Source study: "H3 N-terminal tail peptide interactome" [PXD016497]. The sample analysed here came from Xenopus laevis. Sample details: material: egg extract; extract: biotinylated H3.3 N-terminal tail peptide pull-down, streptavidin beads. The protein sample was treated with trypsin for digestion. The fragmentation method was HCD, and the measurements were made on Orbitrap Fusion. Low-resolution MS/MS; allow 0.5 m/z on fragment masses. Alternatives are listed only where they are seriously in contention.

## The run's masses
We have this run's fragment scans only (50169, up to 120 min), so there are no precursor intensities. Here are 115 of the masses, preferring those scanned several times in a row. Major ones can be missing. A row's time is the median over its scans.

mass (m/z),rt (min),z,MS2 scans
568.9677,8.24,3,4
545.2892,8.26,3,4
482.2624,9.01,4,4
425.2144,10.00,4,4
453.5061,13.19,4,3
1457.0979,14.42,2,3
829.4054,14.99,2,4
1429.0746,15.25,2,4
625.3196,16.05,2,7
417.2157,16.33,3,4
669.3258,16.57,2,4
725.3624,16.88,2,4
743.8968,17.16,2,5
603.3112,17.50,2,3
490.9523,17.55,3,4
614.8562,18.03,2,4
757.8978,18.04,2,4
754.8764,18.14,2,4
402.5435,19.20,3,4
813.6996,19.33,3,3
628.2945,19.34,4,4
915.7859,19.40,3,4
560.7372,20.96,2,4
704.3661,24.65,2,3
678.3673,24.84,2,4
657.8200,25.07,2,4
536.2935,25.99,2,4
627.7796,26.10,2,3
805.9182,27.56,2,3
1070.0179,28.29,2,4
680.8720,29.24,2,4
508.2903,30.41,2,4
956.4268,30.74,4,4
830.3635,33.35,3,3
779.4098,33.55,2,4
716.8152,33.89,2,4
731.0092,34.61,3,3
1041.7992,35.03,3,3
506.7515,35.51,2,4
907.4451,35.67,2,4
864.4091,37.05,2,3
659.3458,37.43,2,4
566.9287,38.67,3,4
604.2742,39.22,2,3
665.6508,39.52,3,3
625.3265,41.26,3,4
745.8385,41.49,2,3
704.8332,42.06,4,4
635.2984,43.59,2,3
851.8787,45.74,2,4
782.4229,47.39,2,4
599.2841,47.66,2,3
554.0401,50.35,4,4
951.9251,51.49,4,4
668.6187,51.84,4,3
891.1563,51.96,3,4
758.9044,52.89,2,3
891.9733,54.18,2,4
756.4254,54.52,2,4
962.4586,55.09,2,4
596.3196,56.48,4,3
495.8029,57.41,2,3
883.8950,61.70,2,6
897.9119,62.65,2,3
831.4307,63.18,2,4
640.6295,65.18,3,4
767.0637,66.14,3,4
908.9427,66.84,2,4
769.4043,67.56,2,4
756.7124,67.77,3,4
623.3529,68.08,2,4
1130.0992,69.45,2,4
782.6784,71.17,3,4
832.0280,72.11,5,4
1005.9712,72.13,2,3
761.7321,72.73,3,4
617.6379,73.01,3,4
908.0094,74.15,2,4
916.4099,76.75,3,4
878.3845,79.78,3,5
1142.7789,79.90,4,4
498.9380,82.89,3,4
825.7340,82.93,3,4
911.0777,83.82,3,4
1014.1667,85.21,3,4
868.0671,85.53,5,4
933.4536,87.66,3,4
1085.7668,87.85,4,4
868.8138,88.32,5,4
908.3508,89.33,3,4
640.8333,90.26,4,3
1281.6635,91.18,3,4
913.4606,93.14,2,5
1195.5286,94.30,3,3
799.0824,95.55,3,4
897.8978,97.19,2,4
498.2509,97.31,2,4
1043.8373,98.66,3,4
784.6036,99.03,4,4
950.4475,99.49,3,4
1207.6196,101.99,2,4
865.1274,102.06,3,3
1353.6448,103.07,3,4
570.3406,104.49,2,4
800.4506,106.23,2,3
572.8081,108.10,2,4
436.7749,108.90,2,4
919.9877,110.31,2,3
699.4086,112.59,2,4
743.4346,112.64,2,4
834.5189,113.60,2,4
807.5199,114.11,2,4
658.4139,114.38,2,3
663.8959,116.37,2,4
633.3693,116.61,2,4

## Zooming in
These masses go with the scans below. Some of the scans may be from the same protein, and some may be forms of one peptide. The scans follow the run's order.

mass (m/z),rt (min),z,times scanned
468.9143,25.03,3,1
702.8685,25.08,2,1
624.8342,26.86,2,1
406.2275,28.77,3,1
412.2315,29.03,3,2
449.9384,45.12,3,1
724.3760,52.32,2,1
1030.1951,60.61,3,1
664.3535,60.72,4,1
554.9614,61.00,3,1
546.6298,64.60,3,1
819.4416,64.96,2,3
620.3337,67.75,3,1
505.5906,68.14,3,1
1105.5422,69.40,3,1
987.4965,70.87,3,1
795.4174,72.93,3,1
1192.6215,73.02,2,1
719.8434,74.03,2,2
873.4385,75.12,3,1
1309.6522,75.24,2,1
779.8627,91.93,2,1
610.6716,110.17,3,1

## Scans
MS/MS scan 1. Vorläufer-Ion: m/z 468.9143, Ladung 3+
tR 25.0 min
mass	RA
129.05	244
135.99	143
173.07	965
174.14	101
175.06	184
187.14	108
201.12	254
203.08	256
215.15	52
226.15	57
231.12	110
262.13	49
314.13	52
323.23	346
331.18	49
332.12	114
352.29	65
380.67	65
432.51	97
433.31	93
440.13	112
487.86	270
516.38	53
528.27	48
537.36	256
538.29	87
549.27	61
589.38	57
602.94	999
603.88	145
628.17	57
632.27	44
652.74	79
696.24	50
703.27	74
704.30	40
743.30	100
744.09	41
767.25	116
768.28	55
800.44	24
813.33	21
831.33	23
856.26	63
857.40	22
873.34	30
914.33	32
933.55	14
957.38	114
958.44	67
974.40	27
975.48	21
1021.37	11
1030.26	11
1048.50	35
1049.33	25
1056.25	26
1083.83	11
Shortlist: {"TVMVTLDEANRR": 0.99}
Source protein: a variant or close relative of Uncharacterized protein zpy1.L isoform X1 (zpy1.L, A0A8J0USK1)
Fragment ions:
173.07,a2
175.06,y1
201.12,b2
323.23,b6^2
331.18,y2
332.12,b3
487.86,y8^2
516.38,y4
537.36,y9^2
602.94,y10^2
743.30,y6-NH3
873.34,y7
957.38,y8-NH3
958.44,y8-NH3 M+1
974.40,y8
975.48,y8 M+1

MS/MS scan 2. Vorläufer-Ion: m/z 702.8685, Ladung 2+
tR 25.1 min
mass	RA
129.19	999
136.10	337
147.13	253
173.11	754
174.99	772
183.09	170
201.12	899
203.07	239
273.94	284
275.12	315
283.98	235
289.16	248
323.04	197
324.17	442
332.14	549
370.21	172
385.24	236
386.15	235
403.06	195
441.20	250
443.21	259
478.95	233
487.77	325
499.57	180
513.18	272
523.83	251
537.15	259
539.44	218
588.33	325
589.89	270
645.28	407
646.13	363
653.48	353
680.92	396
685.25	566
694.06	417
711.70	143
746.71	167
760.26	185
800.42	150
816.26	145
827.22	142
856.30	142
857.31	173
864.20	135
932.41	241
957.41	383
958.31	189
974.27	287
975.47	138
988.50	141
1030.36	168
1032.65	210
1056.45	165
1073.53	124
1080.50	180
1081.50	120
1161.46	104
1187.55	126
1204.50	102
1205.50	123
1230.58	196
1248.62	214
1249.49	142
The same neutral mass as scan 1, at another charge and at about the same time. Shared peaks include scan 1's b2, b3, y1, y8^2 and y9^2.
Shortlist: {"TVMVTLDEANRR": 0.98}
Source protein: a variant or close relative of Uncharacterized protein zpy1.L isoform X1 (zpy1.L, A0A8J0USK1)
Fragment ions:
173.11,a2
174.99,y1
183.09,b2-H2O
201.12,b2
332.14,b3
487.77,y8^2
537.15,y9^2
645.28,y5 or b6
694.06,parent-H2O^2
760.26,y6 or b7
932.41,a9
957.41,y8-NH3
958.31,y8-NH3 M+1
1056.45,b10-H2O or y9-NH3
1073.53,y9
1187.55,y10-NH3
1204.50,y10
1230.58,b11

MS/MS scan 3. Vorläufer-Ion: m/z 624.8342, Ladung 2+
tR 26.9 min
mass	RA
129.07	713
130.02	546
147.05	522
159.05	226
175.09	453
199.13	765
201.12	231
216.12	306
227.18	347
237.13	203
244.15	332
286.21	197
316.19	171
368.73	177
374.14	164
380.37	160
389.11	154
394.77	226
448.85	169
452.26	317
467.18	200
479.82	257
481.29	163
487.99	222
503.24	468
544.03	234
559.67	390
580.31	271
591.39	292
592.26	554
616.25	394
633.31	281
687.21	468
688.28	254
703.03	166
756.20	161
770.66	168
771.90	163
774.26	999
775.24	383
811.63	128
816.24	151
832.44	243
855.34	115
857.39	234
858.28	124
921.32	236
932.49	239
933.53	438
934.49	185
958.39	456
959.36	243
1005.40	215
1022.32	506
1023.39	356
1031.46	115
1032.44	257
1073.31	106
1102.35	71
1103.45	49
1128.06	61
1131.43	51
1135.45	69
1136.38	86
Shortlist: {"IITM[Oxidation]SAIEAQR": 0.99}
Source protein: Uncharacterized protein zpy1.L isoform X1 (zpy1.L, A0A8J0USK1)
Fragment ions:
175.09,y1
199.13,a2
227.18,b2
374.14,y3
503.24,y4
616.25,y5
633.31,b6
687.21,y6
688.28,y6 M+1
774.26,y7
775.24,y7 M+1
857.39,b8-H2O
858.28,b8-H2O M+1
921.32,y8
1005.40,y9-NH3
1022.32,y9
1023.39,y9 M+1
1135.45,y10

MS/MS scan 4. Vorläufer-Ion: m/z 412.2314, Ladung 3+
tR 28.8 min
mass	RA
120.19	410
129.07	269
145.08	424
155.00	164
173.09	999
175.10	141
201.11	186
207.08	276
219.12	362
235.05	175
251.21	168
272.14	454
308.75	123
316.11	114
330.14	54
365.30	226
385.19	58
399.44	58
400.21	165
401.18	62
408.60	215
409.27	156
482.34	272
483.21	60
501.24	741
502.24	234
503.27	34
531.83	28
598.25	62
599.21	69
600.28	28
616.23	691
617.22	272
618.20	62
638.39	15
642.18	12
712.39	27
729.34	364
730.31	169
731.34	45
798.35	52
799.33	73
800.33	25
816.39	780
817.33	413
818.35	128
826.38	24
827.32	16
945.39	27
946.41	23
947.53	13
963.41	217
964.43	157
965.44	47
Shortlist: {"ATVFSLDTKPR": 0.99}
Source protein: Uncharacterized protein zpy1.L isoform X1 (zpy1.L, A0A8J0USK1)
Fragment ions:
120.19,Imm-F
145.08,a2
155.00,b2-H2O
173.09,b2
175.10,y1
251.21,y4^2
272.14,y2 or b3
308.75,y5^2
365.30,y6^2
400.21,y3
408.60,y7^2
482.34,y8^2 or b9^2
501.24,y4
502.24,y4 M+1
531.83,y9^2
598.25,y5-H2O
599.21,y5-NH3
600.28,y5-NH3 M+1
616.23,y5
617.22,y5 M+1
712.39,y6-NH3
729.34,y6
730.31,y6 M+1
798.35,y7-H2O
799.33,y7-NH3
800.33,y7-NH3 M+1
816.39,y7
817.33,y7 M+1
963.41,y8 or b9

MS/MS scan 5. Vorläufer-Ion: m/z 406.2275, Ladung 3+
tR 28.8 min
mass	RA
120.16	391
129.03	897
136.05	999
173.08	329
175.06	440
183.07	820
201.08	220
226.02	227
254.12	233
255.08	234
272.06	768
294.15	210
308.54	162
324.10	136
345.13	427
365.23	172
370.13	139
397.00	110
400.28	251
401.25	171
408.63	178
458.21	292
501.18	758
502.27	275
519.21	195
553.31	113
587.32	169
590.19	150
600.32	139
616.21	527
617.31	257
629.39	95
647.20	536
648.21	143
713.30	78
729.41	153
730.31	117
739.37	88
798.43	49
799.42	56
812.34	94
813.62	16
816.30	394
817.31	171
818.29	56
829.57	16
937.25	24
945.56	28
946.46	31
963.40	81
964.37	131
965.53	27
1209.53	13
Against scan 4, this peptide measures about 18.01 Da lighter. Shared peaks include scan 4's y1, y4, y5, y5^2, y6, y6^2, y7 and y7^2.
Shortlist: {"AT[Dehydrated]VFSLDTKPR": 0.70}
Source protein: Uncharacterized protein zpy1.L isoform X1 (zpy1.L, A0A8J0USK1), if the peptide is right
Fragment ions:
120.16,Imm-F
175.06,y1
201.08,b4^2 or y3^2
226.02,a3
254.12,b3
255.08,y2-NH3
272.06,y2
308.54,y5^2
365.23,y6^2
408.63,y7^2
501.18,y4
502.27,y4 M+1
616.21,y5
617.31,y5 M+1
729.41,y6
798.43,y7-H2O
816.30,y7
945.56,b9
946.46,y8-NH3
963.40,y8

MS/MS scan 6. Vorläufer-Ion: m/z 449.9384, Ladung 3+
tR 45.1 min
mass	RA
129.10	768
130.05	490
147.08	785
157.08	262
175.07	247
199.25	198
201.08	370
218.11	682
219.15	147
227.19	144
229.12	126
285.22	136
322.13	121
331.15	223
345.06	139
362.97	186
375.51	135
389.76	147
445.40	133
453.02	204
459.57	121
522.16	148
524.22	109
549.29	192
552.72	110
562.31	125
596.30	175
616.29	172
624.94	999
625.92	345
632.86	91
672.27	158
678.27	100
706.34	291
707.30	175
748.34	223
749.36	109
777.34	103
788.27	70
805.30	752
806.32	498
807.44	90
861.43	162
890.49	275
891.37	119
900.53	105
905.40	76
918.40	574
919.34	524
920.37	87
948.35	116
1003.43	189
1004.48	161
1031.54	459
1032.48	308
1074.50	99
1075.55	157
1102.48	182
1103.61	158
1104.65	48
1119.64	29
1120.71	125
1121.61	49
Shortlist: {"VGSYRLEVILAK": 0.98}
Source protein: Uncharacterized protein zpy1.L isoform X1 (zpy1.L, A0A8J0USK1)
Fragment ions:
129.10,a2 or y1-H2O
147.08,y1
157.08,b2
201.08,y2-NH3
218.11,y2
331.15,y3
453.02,b8^2
552.72,y9^2
596.30,y10^2
624.94,y11^2
672.27,y6
788.27,b7-NH3
805.30,b7
806.32,b7 M+1
1104.65,y9

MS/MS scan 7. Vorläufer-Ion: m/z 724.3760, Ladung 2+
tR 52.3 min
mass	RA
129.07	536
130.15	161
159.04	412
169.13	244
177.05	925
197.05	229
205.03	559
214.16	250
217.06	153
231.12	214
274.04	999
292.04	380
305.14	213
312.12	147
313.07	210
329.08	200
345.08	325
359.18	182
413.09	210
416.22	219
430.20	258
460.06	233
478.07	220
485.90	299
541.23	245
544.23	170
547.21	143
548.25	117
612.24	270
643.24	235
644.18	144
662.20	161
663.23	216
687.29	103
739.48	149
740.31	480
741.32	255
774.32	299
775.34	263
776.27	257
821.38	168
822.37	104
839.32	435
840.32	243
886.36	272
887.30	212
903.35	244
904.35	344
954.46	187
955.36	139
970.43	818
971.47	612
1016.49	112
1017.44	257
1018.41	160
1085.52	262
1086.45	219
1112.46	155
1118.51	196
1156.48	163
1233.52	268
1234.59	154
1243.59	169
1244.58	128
Shortlist: {"GFSADPVSEQAKVI": 0.99}
Source protein: a variant or close relative of Uncharacterized protein zpy1.L isoform X1 (zpy1.L, A0A8J0USK1)
Fragment ions:
177.05,a2
205.03,b2
231.12,y2
274.04,b3-H2O
292.04,b3
345.08,b4-H2O
359.18,y3
430.20,y4
460.06,b5-H2O
478.07,b5
485.90,y9^2
541.23,y5-NH3
547.21,a6
687.29,y6
774.32,y7
970.43,y9
971.47,y9 M+1
1085.52,y10
1086.45,y10 M+1
1156.48,y11
1243.59,y12
1244.58,y12 M+1

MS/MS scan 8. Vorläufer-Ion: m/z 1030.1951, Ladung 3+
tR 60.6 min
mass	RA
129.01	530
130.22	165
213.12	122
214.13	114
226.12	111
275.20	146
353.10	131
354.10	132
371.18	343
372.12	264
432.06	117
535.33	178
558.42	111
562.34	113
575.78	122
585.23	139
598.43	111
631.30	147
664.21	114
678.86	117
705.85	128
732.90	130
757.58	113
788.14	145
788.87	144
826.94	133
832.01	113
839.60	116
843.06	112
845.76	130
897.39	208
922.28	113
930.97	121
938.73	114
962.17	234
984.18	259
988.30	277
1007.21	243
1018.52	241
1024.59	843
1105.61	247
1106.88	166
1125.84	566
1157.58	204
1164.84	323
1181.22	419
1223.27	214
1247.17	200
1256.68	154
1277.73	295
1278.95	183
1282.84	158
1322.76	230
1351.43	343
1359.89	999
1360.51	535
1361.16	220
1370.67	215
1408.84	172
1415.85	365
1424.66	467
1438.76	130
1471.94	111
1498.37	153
Shortlist: {"KIEPELESDATITSHDSSTNGLIDFIKK": 0.90}
Source protein: Glucose-6-phosphate isomerase (gpi.L, A0A1L8GL32)
Fragment ions:
129.01,y1-H2O
275.20,y2
371.18,b3
535.33,y4
664.21,b12^2
788.14,y14^2
839.60,b7
938.73,y17^2
962.17,b18-H2O^2
1106.88,b21^2
1125.84,y21^2
1181.22,y22-H2O^2
1277.73,b24^2
1322.76,y12
1351.43,b25^2
1359.89,y25^2
1424.66,y26^2
1471.94,b27^2 or y27-H2O^2

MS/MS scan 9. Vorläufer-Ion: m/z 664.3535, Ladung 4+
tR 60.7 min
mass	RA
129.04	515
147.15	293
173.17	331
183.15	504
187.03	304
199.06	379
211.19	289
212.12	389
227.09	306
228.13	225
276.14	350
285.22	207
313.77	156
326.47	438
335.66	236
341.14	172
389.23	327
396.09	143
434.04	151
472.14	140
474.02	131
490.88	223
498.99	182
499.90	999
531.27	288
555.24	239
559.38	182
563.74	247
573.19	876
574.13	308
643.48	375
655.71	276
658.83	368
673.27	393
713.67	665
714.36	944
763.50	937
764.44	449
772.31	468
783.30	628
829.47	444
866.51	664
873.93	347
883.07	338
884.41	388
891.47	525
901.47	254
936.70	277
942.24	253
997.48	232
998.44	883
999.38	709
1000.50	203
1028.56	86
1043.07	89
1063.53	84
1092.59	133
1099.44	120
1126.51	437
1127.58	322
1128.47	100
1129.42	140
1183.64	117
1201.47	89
Shortlist: {"NRSNTPITLEGKDVMPEVNAVLEK": 0.99}
Source protein: Glucose-6-phosphate isomerase (gpi.L, A0A1L8GL32)
Fragment ions:
129.04,y1-H2O
147.15,y1
276.14,y2
335.66,b6^2
341.14,b3-NH3
389.23,y3
472.14,b4
559.38,y5
563.74,b10^2
573.19,b5
574.13,b5 M+1
673.27,y6
714.36,b13^2
763.50,b14^2
772.31,y7
783.30,b7
829.47,y15^2
884.41,b8
901.47,y8
936.70,y17^2
942.24,b17^2
997.48,b9
998.44,y9
999.38,y9 M+1
1126.51,b10
1127.58,b10 M+1
1129.42,y10
1183.64,b11 or y22-H2O^2

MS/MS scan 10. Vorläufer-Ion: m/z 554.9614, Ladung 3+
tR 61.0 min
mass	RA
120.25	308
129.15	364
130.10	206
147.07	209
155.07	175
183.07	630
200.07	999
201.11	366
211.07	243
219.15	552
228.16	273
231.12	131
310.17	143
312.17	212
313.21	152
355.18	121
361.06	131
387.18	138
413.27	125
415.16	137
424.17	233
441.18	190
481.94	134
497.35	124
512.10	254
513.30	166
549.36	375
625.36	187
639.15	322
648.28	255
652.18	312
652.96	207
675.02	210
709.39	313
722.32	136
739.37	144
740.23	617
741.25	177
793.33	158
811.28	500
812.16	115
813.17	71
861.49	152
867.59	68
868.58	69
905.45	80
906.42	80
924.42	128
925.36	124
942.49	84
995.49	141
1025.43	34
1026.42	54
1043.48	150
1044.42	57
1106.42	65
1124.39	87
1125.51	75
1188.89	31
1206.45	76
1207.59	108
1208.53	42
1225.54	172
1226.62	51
Shortlist: {"NLPLTEALATSQNYK": 0.99}
Source protein: a variant or close relative of Uncharacterized protein zpy1.L isoform X1 (zpy1.L, A0A8J0USK1)
Fragment ions:
129.15,y1-H2O
147.07,y1
200.07,a2
211.07,b2-NH3
228.16,b2
310.17,y2
424.17,y3
639.15,y5
709.39,y13-H2O^2
722.32,y6-H2O or b7-NH3
739.37,b7
740.23,y6
741.25,y6 M+1
811.28,y7
812.16,y7 M+1
905.45,b9-H2O
906.42,y8-H2O or b9-NH3
924.42,y8
995.49,y9
1106.42,y10-H2O
1124.39,y10
1125.51,y10 M+1
1225.54,y11
1226.62,y11 M+1

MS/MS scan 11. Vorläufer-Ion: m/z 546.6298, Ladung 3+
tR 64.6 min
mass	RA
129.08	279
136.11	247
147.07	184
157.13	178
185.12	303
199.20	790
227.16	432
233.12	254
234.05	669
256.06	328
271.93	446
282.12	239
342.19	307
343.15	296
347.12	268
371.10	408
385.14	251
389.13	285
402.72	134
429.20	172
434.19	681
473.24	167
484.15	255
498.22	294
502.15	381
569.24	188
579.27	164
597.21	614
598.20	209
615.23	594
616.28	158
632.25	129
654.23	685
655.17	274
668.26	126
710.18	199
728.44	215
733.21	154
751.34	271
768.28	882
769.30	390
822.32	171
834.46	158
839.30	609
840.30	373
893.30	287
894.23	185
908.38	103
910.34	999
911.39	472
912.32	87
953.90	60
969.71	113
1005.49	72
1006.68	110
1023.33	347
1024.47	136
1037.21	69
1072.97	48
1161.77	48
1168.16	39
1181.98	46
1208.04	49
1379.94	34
Shortlist: {"LLDSSVIAANGYSLSK": 0.99}
Source protein: a variant or close relative of Uncharacterized protein zpy1.L isoform X1 (zpy1.L, A0A8J0USK1)
Fragment ions:
129.08,y1-H2O
136.11,Imm-Y
147.07,y1
199.20,a2
227.16,b2
234.05,y2
342.19,b3
347.12,y3
385.14,y7^2
429.20,b4
434.19,y4
484.15,b10-H2O^2 or b10-NH3^2
498.22,b5-H2O
579.27,y5-H2O
597.21,y5
598.20,y5 M+1
615.23,b6
616.28,b6 M+1
654.23,y6
655.17,y6 M+1
728.44,b7
751.34,y7-NH3
768.28,y7
769.30,y7 M+1
822.32,y8-NH3
839.30,y8
840.30,y8 M+1
893.30,y9-NH3
894.23,y9-NH3 M+1
910.34,y9
911.39,y9 M+1
1005.49,y10-H2O
1023.33,y10
1024.47,y10 M+1

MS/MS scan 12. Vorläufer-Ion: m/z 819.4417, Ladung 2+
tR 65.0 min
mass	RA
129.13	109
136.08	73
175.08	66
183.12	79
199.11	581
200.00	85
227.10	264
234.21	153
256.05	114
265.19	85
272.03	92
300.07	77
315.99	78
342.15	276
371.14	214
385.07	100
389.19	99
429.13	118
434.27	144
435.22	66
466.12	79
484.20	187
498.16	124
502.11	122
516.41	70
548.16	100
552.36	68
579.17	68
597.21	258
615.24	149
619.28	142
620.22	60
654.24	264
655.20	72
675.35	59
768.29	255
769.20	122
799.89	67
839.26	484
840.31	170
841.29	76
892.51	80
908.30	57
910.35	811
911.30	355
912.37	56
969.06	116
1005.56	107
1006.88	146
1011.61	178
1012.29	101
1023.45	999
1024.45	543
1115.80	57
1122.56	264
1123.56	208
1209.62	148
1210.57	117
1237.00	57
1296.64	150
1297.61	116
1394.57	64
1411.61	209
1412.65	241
Same neutral mass as scan 11, in a different charge state and at about the same time. The peaks in common include that scan's b6, y2, y4, y6, y7, y8, y9 and y10.
Shortlist: {"LLDSSVIAANGYSLSK": 0.99}
Source protein: a variant or close relative of Uncharacterized protein zpy1.L isoform X1 (zpy1.L, A0A8J0USK1)
Fragment ions:
136.08,Imm-Y
199.11,a2
227.10,b2
234.21,y2
342.15,b3
429.13,b4
434.27,y4
498.16,b5-H2O
579.17,y5-H2O
597.21,y5 or b6-H2O
615.24,b6
654.24,y6
655.20,y6 M+1
768.29,y7
769.20,y7 M+1
839.26,y8
840.31,y8 M+1
910.35,y9
911.30,y9 M+1
1023.45,y10
1024.45,y10 M+1
1122.56,y11
1123.56,y11 M+1
1209.62,y12
1210.57,y12 M+1
1296.64,y13
1297.61,y13 M+1
1394.57,y14-NH3
1411.61,y14

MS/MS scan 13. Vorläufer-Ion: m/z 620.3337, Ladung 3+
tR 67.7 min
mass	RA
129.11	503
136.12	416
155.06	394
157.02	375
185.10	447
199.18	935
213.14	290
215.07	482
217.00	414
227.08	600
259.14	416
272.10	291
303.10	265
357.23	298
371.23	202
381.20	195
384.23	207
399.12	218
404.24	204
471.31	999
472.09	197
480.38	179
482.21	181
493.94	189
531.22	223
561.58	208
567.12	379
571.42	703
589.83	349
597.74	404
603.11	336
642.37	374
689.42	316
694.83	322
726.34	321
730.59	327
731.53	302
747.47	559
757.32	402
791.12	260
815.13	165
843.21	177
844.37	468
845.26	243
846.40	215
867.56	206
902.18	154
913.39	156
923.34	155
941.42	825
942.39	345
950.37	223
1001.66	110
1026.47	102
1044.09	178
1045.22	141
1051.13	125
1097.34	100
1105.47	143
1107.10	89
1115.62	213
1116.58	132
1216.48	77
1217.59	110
Shortlist: {"LIVDTTTACPSDAPIITK": 0.99}
Source protein: Uncharacterized protein zpy1.L isoform X1 (zpy1.L, A0A8J0USK1)
Fragment ions:
129.11,y1-H2O
199.18,a2
227.08,b2
471.31,y9^2
571.42,y5
642.37,y6
726.34,b7-H2O
757.32,y7
844.37,y8
845.26,y8 M+1
941.42,y9
942.39,y9 M+1
1026.47,y10-H2O
1115.62,y11
1116.58,y11 M+1
1216.48,y12
1217.59,b12

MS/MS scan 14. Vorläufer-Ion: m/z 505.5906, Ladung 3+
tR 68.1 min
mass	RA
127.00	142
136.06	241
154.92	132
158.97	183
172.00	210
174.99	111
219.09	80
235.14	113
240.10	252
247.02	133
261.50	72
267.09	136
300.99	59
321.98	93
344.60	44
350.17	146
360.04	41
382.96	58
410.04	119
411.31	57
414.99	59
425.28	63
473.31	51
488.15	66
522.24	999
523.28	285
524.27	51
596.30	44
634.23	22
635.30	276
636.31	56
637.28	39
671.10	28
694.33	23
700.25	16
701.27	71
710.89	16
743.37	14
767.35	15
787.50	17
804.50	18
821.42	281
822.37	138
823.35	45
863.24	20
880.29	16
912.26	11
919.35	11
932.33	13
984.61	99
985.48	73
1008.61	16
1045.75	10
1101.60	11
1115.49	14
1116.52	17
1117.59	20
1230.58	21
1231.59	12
Shortlist: {"GNIDMYWIPHIR": 0.99}
Source protein: Uncharacterized protein zpy1.L isoform X1 (zpy1.L, A0A8J0USK1)
Fragment ions:
136.06,Imm-Y
154.92,b2-NH3
158.97,Imm-W
172.00,b2
174.99,y1
261.50,y4^2
267.09,b3-H2O
411.31,y6^2
425.28,y3
488.15,b8-H2O^2
522.24,y4
523.28,y4 M+1
635.30,y5
636.31,y5 M+1
694.33,b6
821.42,y6
822.37,y6 M+1
880.29,b7
984.61,y7
985.48,y7 M+1
1115.49,y8
1230.58,y9
1231.59,y9 M+1

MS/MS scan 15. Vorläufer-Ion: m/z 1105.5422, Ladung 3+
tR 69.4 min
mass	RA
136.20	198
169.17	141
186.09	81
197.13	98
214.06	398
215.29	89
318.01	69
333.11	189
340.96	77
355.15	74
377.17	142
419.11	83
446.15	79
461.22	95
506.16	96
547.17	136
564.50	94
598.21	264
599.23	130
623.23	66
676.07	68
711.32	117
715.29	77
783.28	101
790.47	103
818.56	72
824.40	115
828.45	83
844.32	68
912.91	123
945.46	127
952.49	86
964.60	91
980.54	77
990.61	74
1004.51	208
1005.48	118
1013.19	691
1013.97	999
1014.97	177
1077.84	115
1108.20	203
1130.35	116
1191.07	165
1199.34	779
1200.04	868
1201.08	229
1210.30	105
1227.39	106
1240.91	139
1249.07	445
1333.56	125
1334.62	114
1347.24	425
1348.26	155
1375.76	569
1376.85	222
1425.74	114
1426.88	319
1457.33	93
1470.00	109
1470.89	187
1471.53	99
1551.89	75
Shortlist: {"VNYSTGPVVWGEPGTN[Deamidated]GQHAFYQLIHQGTR": 0.60, "VNYSTGPVVWGEPGTNGQHAFYQLIHQGTR picked at isotope +1": 0.30}
Source protein: Glucose-6-phosphate isomerase (gpi.L, A0A1L8GL32)
Fragment ions (top candidate):
186.09,a2
197.13,b2-NH3
214.06,b2
333.11,y3
377.17,b3
446.15,b4-H2O
461.22,y4
547.17,b5-H2O
598.21,y5
599.23,y5 M+1
676.07,y18^3
711.32,y6
824.40,y7
828.45,y14^2
952.49,y8
1004.51,y18-H2O^2
1013.19,y18^2
1077.84,y19^2
1200.04,y21^2
1249.07,y22^2
1333.56,y11
1334.62,y11 M+1
1347.24,y24^2
1375.76,y25^2
1470.00,y27^2

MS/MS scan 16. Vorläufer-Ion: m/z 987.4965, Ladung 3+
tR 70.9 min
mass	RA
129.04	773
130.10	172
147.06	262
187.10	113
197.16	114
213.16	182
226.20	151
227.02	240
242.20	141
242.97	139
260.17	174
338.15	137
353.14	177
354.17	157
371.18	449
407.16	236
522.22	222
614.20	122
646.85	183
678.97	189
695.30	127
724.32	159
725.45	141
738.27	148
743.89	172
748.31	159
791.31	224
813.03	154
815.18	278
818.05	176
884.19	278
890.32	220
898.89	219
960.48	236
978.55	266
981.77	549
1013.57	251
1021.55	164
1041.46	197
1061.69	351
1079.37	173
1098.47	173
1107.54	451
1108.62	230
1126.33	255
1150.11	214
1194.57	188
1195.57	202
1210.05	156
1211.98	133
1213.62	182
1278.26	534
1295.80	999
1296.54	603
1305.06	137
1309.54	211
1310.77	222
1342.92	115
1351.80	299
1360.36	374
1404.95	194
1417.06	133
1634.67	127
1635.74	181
Relative to scan 8, this peptide measures about 128.10 Da lighter. The peaks in common include scan 8's b3. Shifted by that mass, divided by the ion's charge: that scan's y2 to 147.06 (y1 here), y4 to 407.16 (y3 here), y12 to 1194.57 (y11 here), y14^2 to 724.32 (y13^2 here), y21^2 to 1061.69 (y20^2 here).
Shortlist: {"KIEPELESDATITSHDSSTNGLIDFIK": 0.99}
Source protein: Glucose-6-phosphate isomerase (gpi.L, A0A1L8GL32)
Fragment ions:
129.04,y1-H2O
147.06,y1
242.20,b2
260.17,y2
353.14,b3-H2O
371.18,b3
407.16,y3
522.22,y4
678.97,y19^3
724.32,y13^2
748.31,y6
818.05,y15^2
884.19,b16^2
960.48,y18^2
981.77,parent-H2O^3
1021.55,b19^2
1041.46,b9
1061.69,y20^2
1098.47,b21-NH3^2 or b21-H2O^2
1107.54,y10
1108.62,y10 M+1
1126.33,y21^2
1194.57,y11
1195.57,b11-H2O
1213.62,b11
1295.80,y24^2
1309.54,y12
1360.36,y25^2
1417.06,y26^2
1634.67,y15

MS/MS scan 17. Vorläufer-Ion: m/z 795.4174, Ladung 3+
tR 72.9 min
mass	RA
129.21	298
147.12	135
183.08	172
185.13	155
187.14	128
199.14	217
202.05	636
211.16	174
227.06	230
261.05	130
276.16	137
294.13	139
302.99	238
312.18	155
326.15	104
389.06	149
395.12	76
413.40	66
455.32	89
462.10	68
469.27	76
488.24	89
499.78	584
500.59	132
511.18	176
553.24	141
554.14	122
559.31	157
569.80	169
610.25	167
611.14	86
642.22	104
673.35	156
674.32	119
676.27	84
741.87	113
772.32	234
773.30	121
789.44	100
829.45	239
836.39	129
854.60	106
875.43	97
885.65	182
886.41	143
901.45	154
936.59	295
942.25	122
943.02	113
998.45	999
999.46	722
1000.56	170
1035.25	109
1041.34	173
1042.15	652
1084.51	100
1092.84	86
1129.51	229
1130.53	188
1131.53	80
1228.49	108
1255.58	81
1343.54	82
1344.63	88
Against scan 9, this peptide measures about 270.15 Da lighter. Shared peaks include scan 9's y5, y6, y7, y8, y9, y10, y15^2 and y17^2. Moved by the same mass: scan 9's b4 to 202.05 (b2 here), b5 to 302.99 (b3 here).
Shortlist: {"SNTPITLEGKDVMPEVNAVLEK": 0.99}
Source protein: Glucose-6-phosphate isomerase (gpi.L, A0A1L8GL32)
Fragment ions:
147.12,y1
202.05,b2
276.16,y2
302.99,b3
389.06,y3
488.24,y4
499.78,y9^2
559.31,y5
569.80,b11-H2O^2
673.35,y6
772.32,y7
773.30,y7 M+1
789.44,parent-H2O^3
829.45,y15^2
901.45,y8
936.59,y17^2
998.45,y9
999.46,y9 M+1
1041.34,b10 or y19^2
1129.51,y10
1130.53,y10 M+1
1228.49,y11
1255.58,b12
1343.54,y12

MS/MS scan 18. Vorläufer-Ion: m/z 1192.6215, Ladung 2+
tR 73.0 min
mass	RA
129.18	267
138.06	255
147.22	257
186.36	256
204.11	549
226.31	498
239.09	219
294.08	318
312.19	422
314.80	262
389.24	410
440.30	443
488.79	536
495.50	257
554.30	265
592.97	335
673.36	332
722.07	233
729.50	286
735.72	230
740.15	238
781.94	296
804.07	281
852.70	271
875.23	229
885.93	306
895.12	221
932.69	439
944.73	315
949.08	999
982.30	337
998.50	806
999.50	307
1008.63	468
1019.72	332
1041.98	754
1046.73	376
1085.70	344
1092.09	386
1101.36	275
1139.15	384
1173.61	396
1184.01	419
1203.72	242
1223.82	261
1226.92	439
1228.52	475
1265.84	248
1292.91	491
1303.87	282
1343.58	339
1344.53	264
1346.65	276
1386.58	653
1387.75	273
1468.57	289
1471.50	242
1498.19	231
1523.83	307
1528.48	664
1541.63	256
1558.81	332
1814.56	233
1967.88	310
The same neutral mass as scan 17, at another charge and at about the same time. Shared peaks include scan 17's y1, y3, y6, y9, y11 and y12.
Shortlist: {"SNTPITLEGKDVMPEVNAVLEK": 0.99}
Source protein: Glucose-6-phosphate isomerase (gpi.L, A0A1L8GL32)
Fragment ions:
129.18,y1-H2O
147.22,y1
389.24,y3
673.36,y6
885.93,y16^2
949.08,b18^2
998.50,y9
999.50,y9 M+1
1041.98,y19^2
1092.09,y20^2
1228.52,y11
1343.58,y12
1344.53,y12 M+1
1386.58,b13
1387.75,b13 M+1
1471.50,y13
1528.48,y14

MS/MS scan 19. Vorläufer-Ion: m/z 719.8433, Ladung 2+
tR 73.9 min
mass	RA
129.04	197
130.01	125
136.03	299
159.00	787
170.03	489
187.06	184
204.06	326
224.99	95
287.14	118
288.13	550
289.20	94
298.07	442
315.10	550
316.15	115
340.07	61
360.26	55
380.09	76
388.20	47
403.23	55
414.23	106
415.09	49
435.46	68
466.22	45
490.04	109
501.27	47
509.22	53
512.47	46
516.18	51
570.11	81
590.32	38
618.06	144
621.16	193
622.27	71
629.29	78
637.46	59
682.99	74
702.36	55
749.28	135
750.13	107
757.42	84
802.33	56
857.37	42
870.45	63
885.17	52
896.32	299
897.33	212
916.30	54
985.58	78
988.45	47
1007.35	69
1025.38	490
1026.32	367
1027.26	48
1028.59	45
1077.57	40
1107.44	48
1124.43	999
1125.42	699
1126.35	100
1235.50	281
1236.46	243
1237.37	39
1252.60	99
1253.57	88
Shortlist: {"WQVEFQMSDLR": 0.99}
Source protein: Uncharacterized protein zpy1.L isoform X1 (zpy1.L, A0A8J0USK1)
Fragment ions:
287.14,a2
288.13,y2
298.07,b2-NH3
315.10,b2
403.23,y3
414.23,b3
490.04,y4
621.16,y5
622.27,y5 M+1
749.28,y6
896.32,y7
897.33,y7 M+1
1007.35,y8-H2O
1025.38,y8
1026.32,y8 M+1
1107.44,y9-NH3
1124.43,y9
1125.42,y9 M+1
1235.50,y10-NH3
1236.46,y10-NH3 M+1
1252.60,y10
1253.57,y10 M+1

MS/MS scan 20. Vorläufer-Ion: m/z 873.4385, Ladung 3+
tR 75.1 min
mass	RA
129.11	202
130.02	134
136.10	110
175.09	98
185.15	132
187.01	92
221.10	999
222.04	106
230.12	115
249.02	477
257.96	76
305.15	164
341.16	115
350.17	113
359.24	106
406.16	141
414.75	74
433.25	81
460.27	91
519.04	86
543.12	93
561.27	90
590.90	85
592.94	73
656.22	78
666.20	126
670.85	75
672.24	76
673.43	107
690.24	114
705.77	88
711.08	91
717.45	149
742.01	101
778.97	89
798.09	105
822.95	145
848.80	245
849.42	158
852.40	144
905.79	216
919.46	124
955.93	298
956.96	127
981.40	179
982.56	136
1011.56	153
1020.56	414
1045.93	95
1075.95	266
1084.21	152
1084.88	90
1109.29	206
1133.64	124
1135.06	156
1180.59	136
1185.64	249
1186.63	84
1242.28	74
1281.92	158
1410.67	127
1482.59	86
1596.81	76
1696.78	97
Shortlist: {"TFTTQETITNAETAKEWFLTSAK": 0.99}
Source protein: Glucose-6-phosphate isomerase (gpi.L, A0A1L8GL32)
Fragment ions:
129.11,y1-H2O
221.10,a2
249.02,b2
305.15,y3
350.17,b3
406.16,y4
433.25,b4-H2O
561.27,b5-H2O
590.90,y10^2
666.20,y6
690.24,b6-H2O
705.77,y12^2
848.80,y15^2
852.40,y7
905.79,y16^2
955.93,y17^2
981.40,y8
982.56,y8 M+1
1011.56,y18-H2O^2
1020.56,y18^2
1084.88,y19^2
1135.06,y20^2
1180.59,y10
1185.64,y21^2
1410.67,y12
1696.78,y15

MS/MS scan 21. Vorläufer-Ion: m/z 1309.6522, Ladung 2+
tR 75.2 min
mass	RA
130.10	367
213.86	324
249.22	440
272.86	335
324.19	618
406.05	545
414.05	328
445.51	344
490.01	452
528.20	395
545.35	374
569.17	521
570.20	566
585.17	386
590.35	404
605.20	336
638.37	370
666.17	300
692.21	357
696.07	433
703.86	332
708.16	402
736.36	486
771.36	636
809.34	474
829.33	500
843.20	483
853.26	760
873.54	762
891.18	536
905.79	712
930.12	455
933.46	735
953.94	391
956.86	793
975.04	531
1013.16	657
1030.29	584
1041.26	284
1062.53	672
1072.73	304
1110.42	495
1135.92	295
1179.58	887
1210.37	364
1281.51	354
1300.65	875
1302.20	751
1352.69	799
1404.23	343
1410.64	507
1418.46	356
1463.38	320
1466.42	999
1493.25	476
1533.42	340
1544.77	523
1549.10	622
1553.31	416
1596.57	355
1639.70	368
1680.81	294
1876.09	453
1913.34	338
The same neutral mass as scan 20, in a different charge state and at about the same time. Recurring here: scan 20's b2, y4, y6, y12 and y16^2.
Shortlist: {"TFTTQETITNAETAKEWFLTSAK": 0.90}
Source protein: Glucose-6-phosphate isomerase (gpi.L, A0A1L8GL32)
Fragment ions:
249.22,b2
406.05,y4
666.17,y6
708.16,b6
809.34,b7
905.79,y16^2
1281.51,y11
1300.65,parent-H2O^2
1410.64,y12

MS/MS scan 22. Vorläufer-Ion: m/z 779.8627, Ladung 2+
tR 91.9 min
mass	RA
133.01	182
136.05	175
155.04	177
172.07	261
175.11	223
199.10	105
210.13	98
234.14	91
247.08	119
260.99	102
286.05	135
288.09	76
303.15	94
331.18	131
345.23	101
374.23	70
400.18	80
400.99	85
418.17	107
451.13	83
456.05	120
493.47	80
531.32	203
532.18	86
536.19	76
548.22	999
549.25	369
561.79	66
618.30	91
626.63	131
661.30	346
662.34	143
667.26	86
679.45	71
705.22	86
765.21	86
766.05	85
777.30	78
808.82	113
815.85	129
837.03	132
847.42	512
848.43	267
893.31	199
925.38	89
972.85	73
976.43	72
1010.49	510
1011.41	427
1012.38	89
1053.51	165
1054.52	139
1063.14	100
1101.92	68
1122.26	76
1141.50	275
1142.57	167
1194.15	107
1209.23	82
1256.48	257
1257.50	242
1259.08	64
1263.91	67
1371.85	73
Shortlist: {"GNMDMYWIPYIR": 0.99}
Source protein: a variant or close relative of Uncharacterized protein zpy1.L isoform X1 (zpy1.L, A0A8J0USK1)
Fragment ions:
136.05,Imm-Y
155.04,b2-NH3
172.07,b2
175.11,y1
286.05,b3-NH3
288.09,y2
303.15,b3
400.18,b4-H2O
400.99,b4-NH3
418.17,b4
451.13,y3
531.32,y4-NH3 or b5-H2O
548.22,y4
549.25,y4 M+1
661.30,y5
662.34,y5 M+1
847.42,y6
848.43,y6 M+1
1010.49,y7
1141.50,y8
1142.57,y8 M+1
1256.48,y9
1257.50,y9 M+1

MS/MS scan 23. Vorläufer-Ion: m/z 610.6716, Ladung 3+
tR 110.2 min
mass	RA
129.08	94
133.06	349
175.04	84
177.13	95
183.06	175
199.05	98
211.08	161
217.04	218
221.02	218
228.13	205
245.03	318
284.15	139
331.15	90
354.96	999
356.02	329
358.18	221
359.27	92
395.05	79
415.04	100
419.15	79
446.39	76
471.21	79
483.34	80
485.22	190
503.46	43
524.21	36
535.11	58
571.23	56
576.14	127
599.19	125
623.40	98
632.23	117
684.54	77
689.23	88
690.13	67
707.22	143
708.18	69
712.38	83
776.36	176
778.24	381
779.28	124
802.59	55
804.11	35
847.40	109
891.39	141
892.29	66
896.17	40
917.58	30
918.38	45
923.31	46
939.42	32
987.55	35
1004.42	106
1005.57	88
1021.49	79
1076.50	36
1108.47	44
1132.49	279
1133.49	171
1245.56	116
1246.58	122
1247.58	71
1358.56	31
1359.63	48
Shortlist: {"LNPFILGALIAMYEHK": 0.99}
Source protein: Glucose-6-phosphate isomerase (gpi.L, A0A1L8GL32)
Fragment ions:
129.08,y1-H2O
211.08,b2-NH3
228.13,b2
284.15,y2
395.05,y3-H2O
535.11,y14^3
576.14,y4
623.40,y11^2
689.23,y5-H2O
707.22,y5
708.18,y5 M+1
778.24,y6
779.28,y6 M+1
891.39,y7
892.29,y7 M+1
939.42,b9
1004.42,y8
1132.49,y10
1133.49,y10 M+1
1245.56,y11
1358.56,y12

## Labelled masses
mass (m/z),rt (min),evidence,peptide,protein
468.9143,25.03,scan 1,TVMVTLDEANRR,a variant or close relative of zpy1.L
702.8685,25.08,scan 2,TVMVTLDEANRR,a variant or close relative of zpy1.L
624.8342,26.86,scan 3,IITM[Oxidation]SAIEAQR,zpy1.L
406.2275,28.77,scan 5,AT[Dehydrated]VFSLDTKPR (uncertain),"zpy1.L, if the peptide is right"
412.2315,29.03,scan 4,ATVFSLDTKPR,zpy1.L
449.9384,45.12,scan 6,VGSYRLEVILAK,zpy1.L
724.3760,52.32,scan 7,GFSADPVSEQAKVI,a variant or close relative of zpy1.L
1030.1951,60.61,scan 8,KIEPELESDATITSHDSSTNGLIDFIKK,gpi.L
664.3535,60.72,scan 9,NRSNTPITLEGKDVMPEVNAVLEK,gpi.L
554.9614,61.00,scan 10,NLPLTEALATSQNYK,a variant or close relative of zpy1.L
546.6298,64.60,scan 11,LLDSSVIAANGYSLSK,a variant or close relative of zpy1.L
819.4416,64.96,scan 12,LLDSSVIAANGYSLSK,a variant or close relative of zpy1.L
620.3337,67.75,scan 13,LIVDTTTACPSDAPIITK,zpy1.L
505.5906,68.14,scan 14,GNIDMYWIPHIR,zpy1.L
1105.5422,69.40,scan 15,VNYSTGPVVWGEPGTN[Deamidated]GQHAFYQLIHQGTR (modification uncertain),gpi.L
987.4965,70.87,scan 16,KIEPELESDATITSHDSSTNGLIDFIK,gpi.L
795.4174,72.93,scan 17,SNTPITLEGKDVMPEVNAVLEK,gpi.L
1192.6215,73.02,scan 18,SNTPITLEGKDVMPEVNAVLEK,gpi.L
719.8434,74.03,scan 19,WQVEFQMSDLR,zpy1.L
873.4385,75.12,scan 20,TFTTQETITNAETAKEWFLTSAK,gpi.L
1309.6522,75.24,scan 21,TFTTQETITNAETAKEWFLTSAK,gpi.L
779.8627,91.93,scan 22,GNMDMYWIPYIR,a variant or close relative of zpy1.L
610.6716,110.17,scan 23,LNPFILGALIAMYEHK,gpi.L

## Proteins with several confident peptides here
- Scans 1, 2, 3, 4, 6, 7, 10, 11, 12, 13, 14, 19 and 22: 11 peptides of Uncharacterized protein zpy1.L isoform X1 (zpy1.L, A0A8J0USK1) or of its close relatives. Scan 5 may belong here too.
- Scans 8, 9, 15, 16, 17, 18, 20, 21 and 23: 7 peptides of Glucose-6-phosphate isomerase (gpi.L, A0A1L8GL32). These scans cover residues 104-127, 211-233, 370-399, 481-496 and 523-550 of its 553 residues.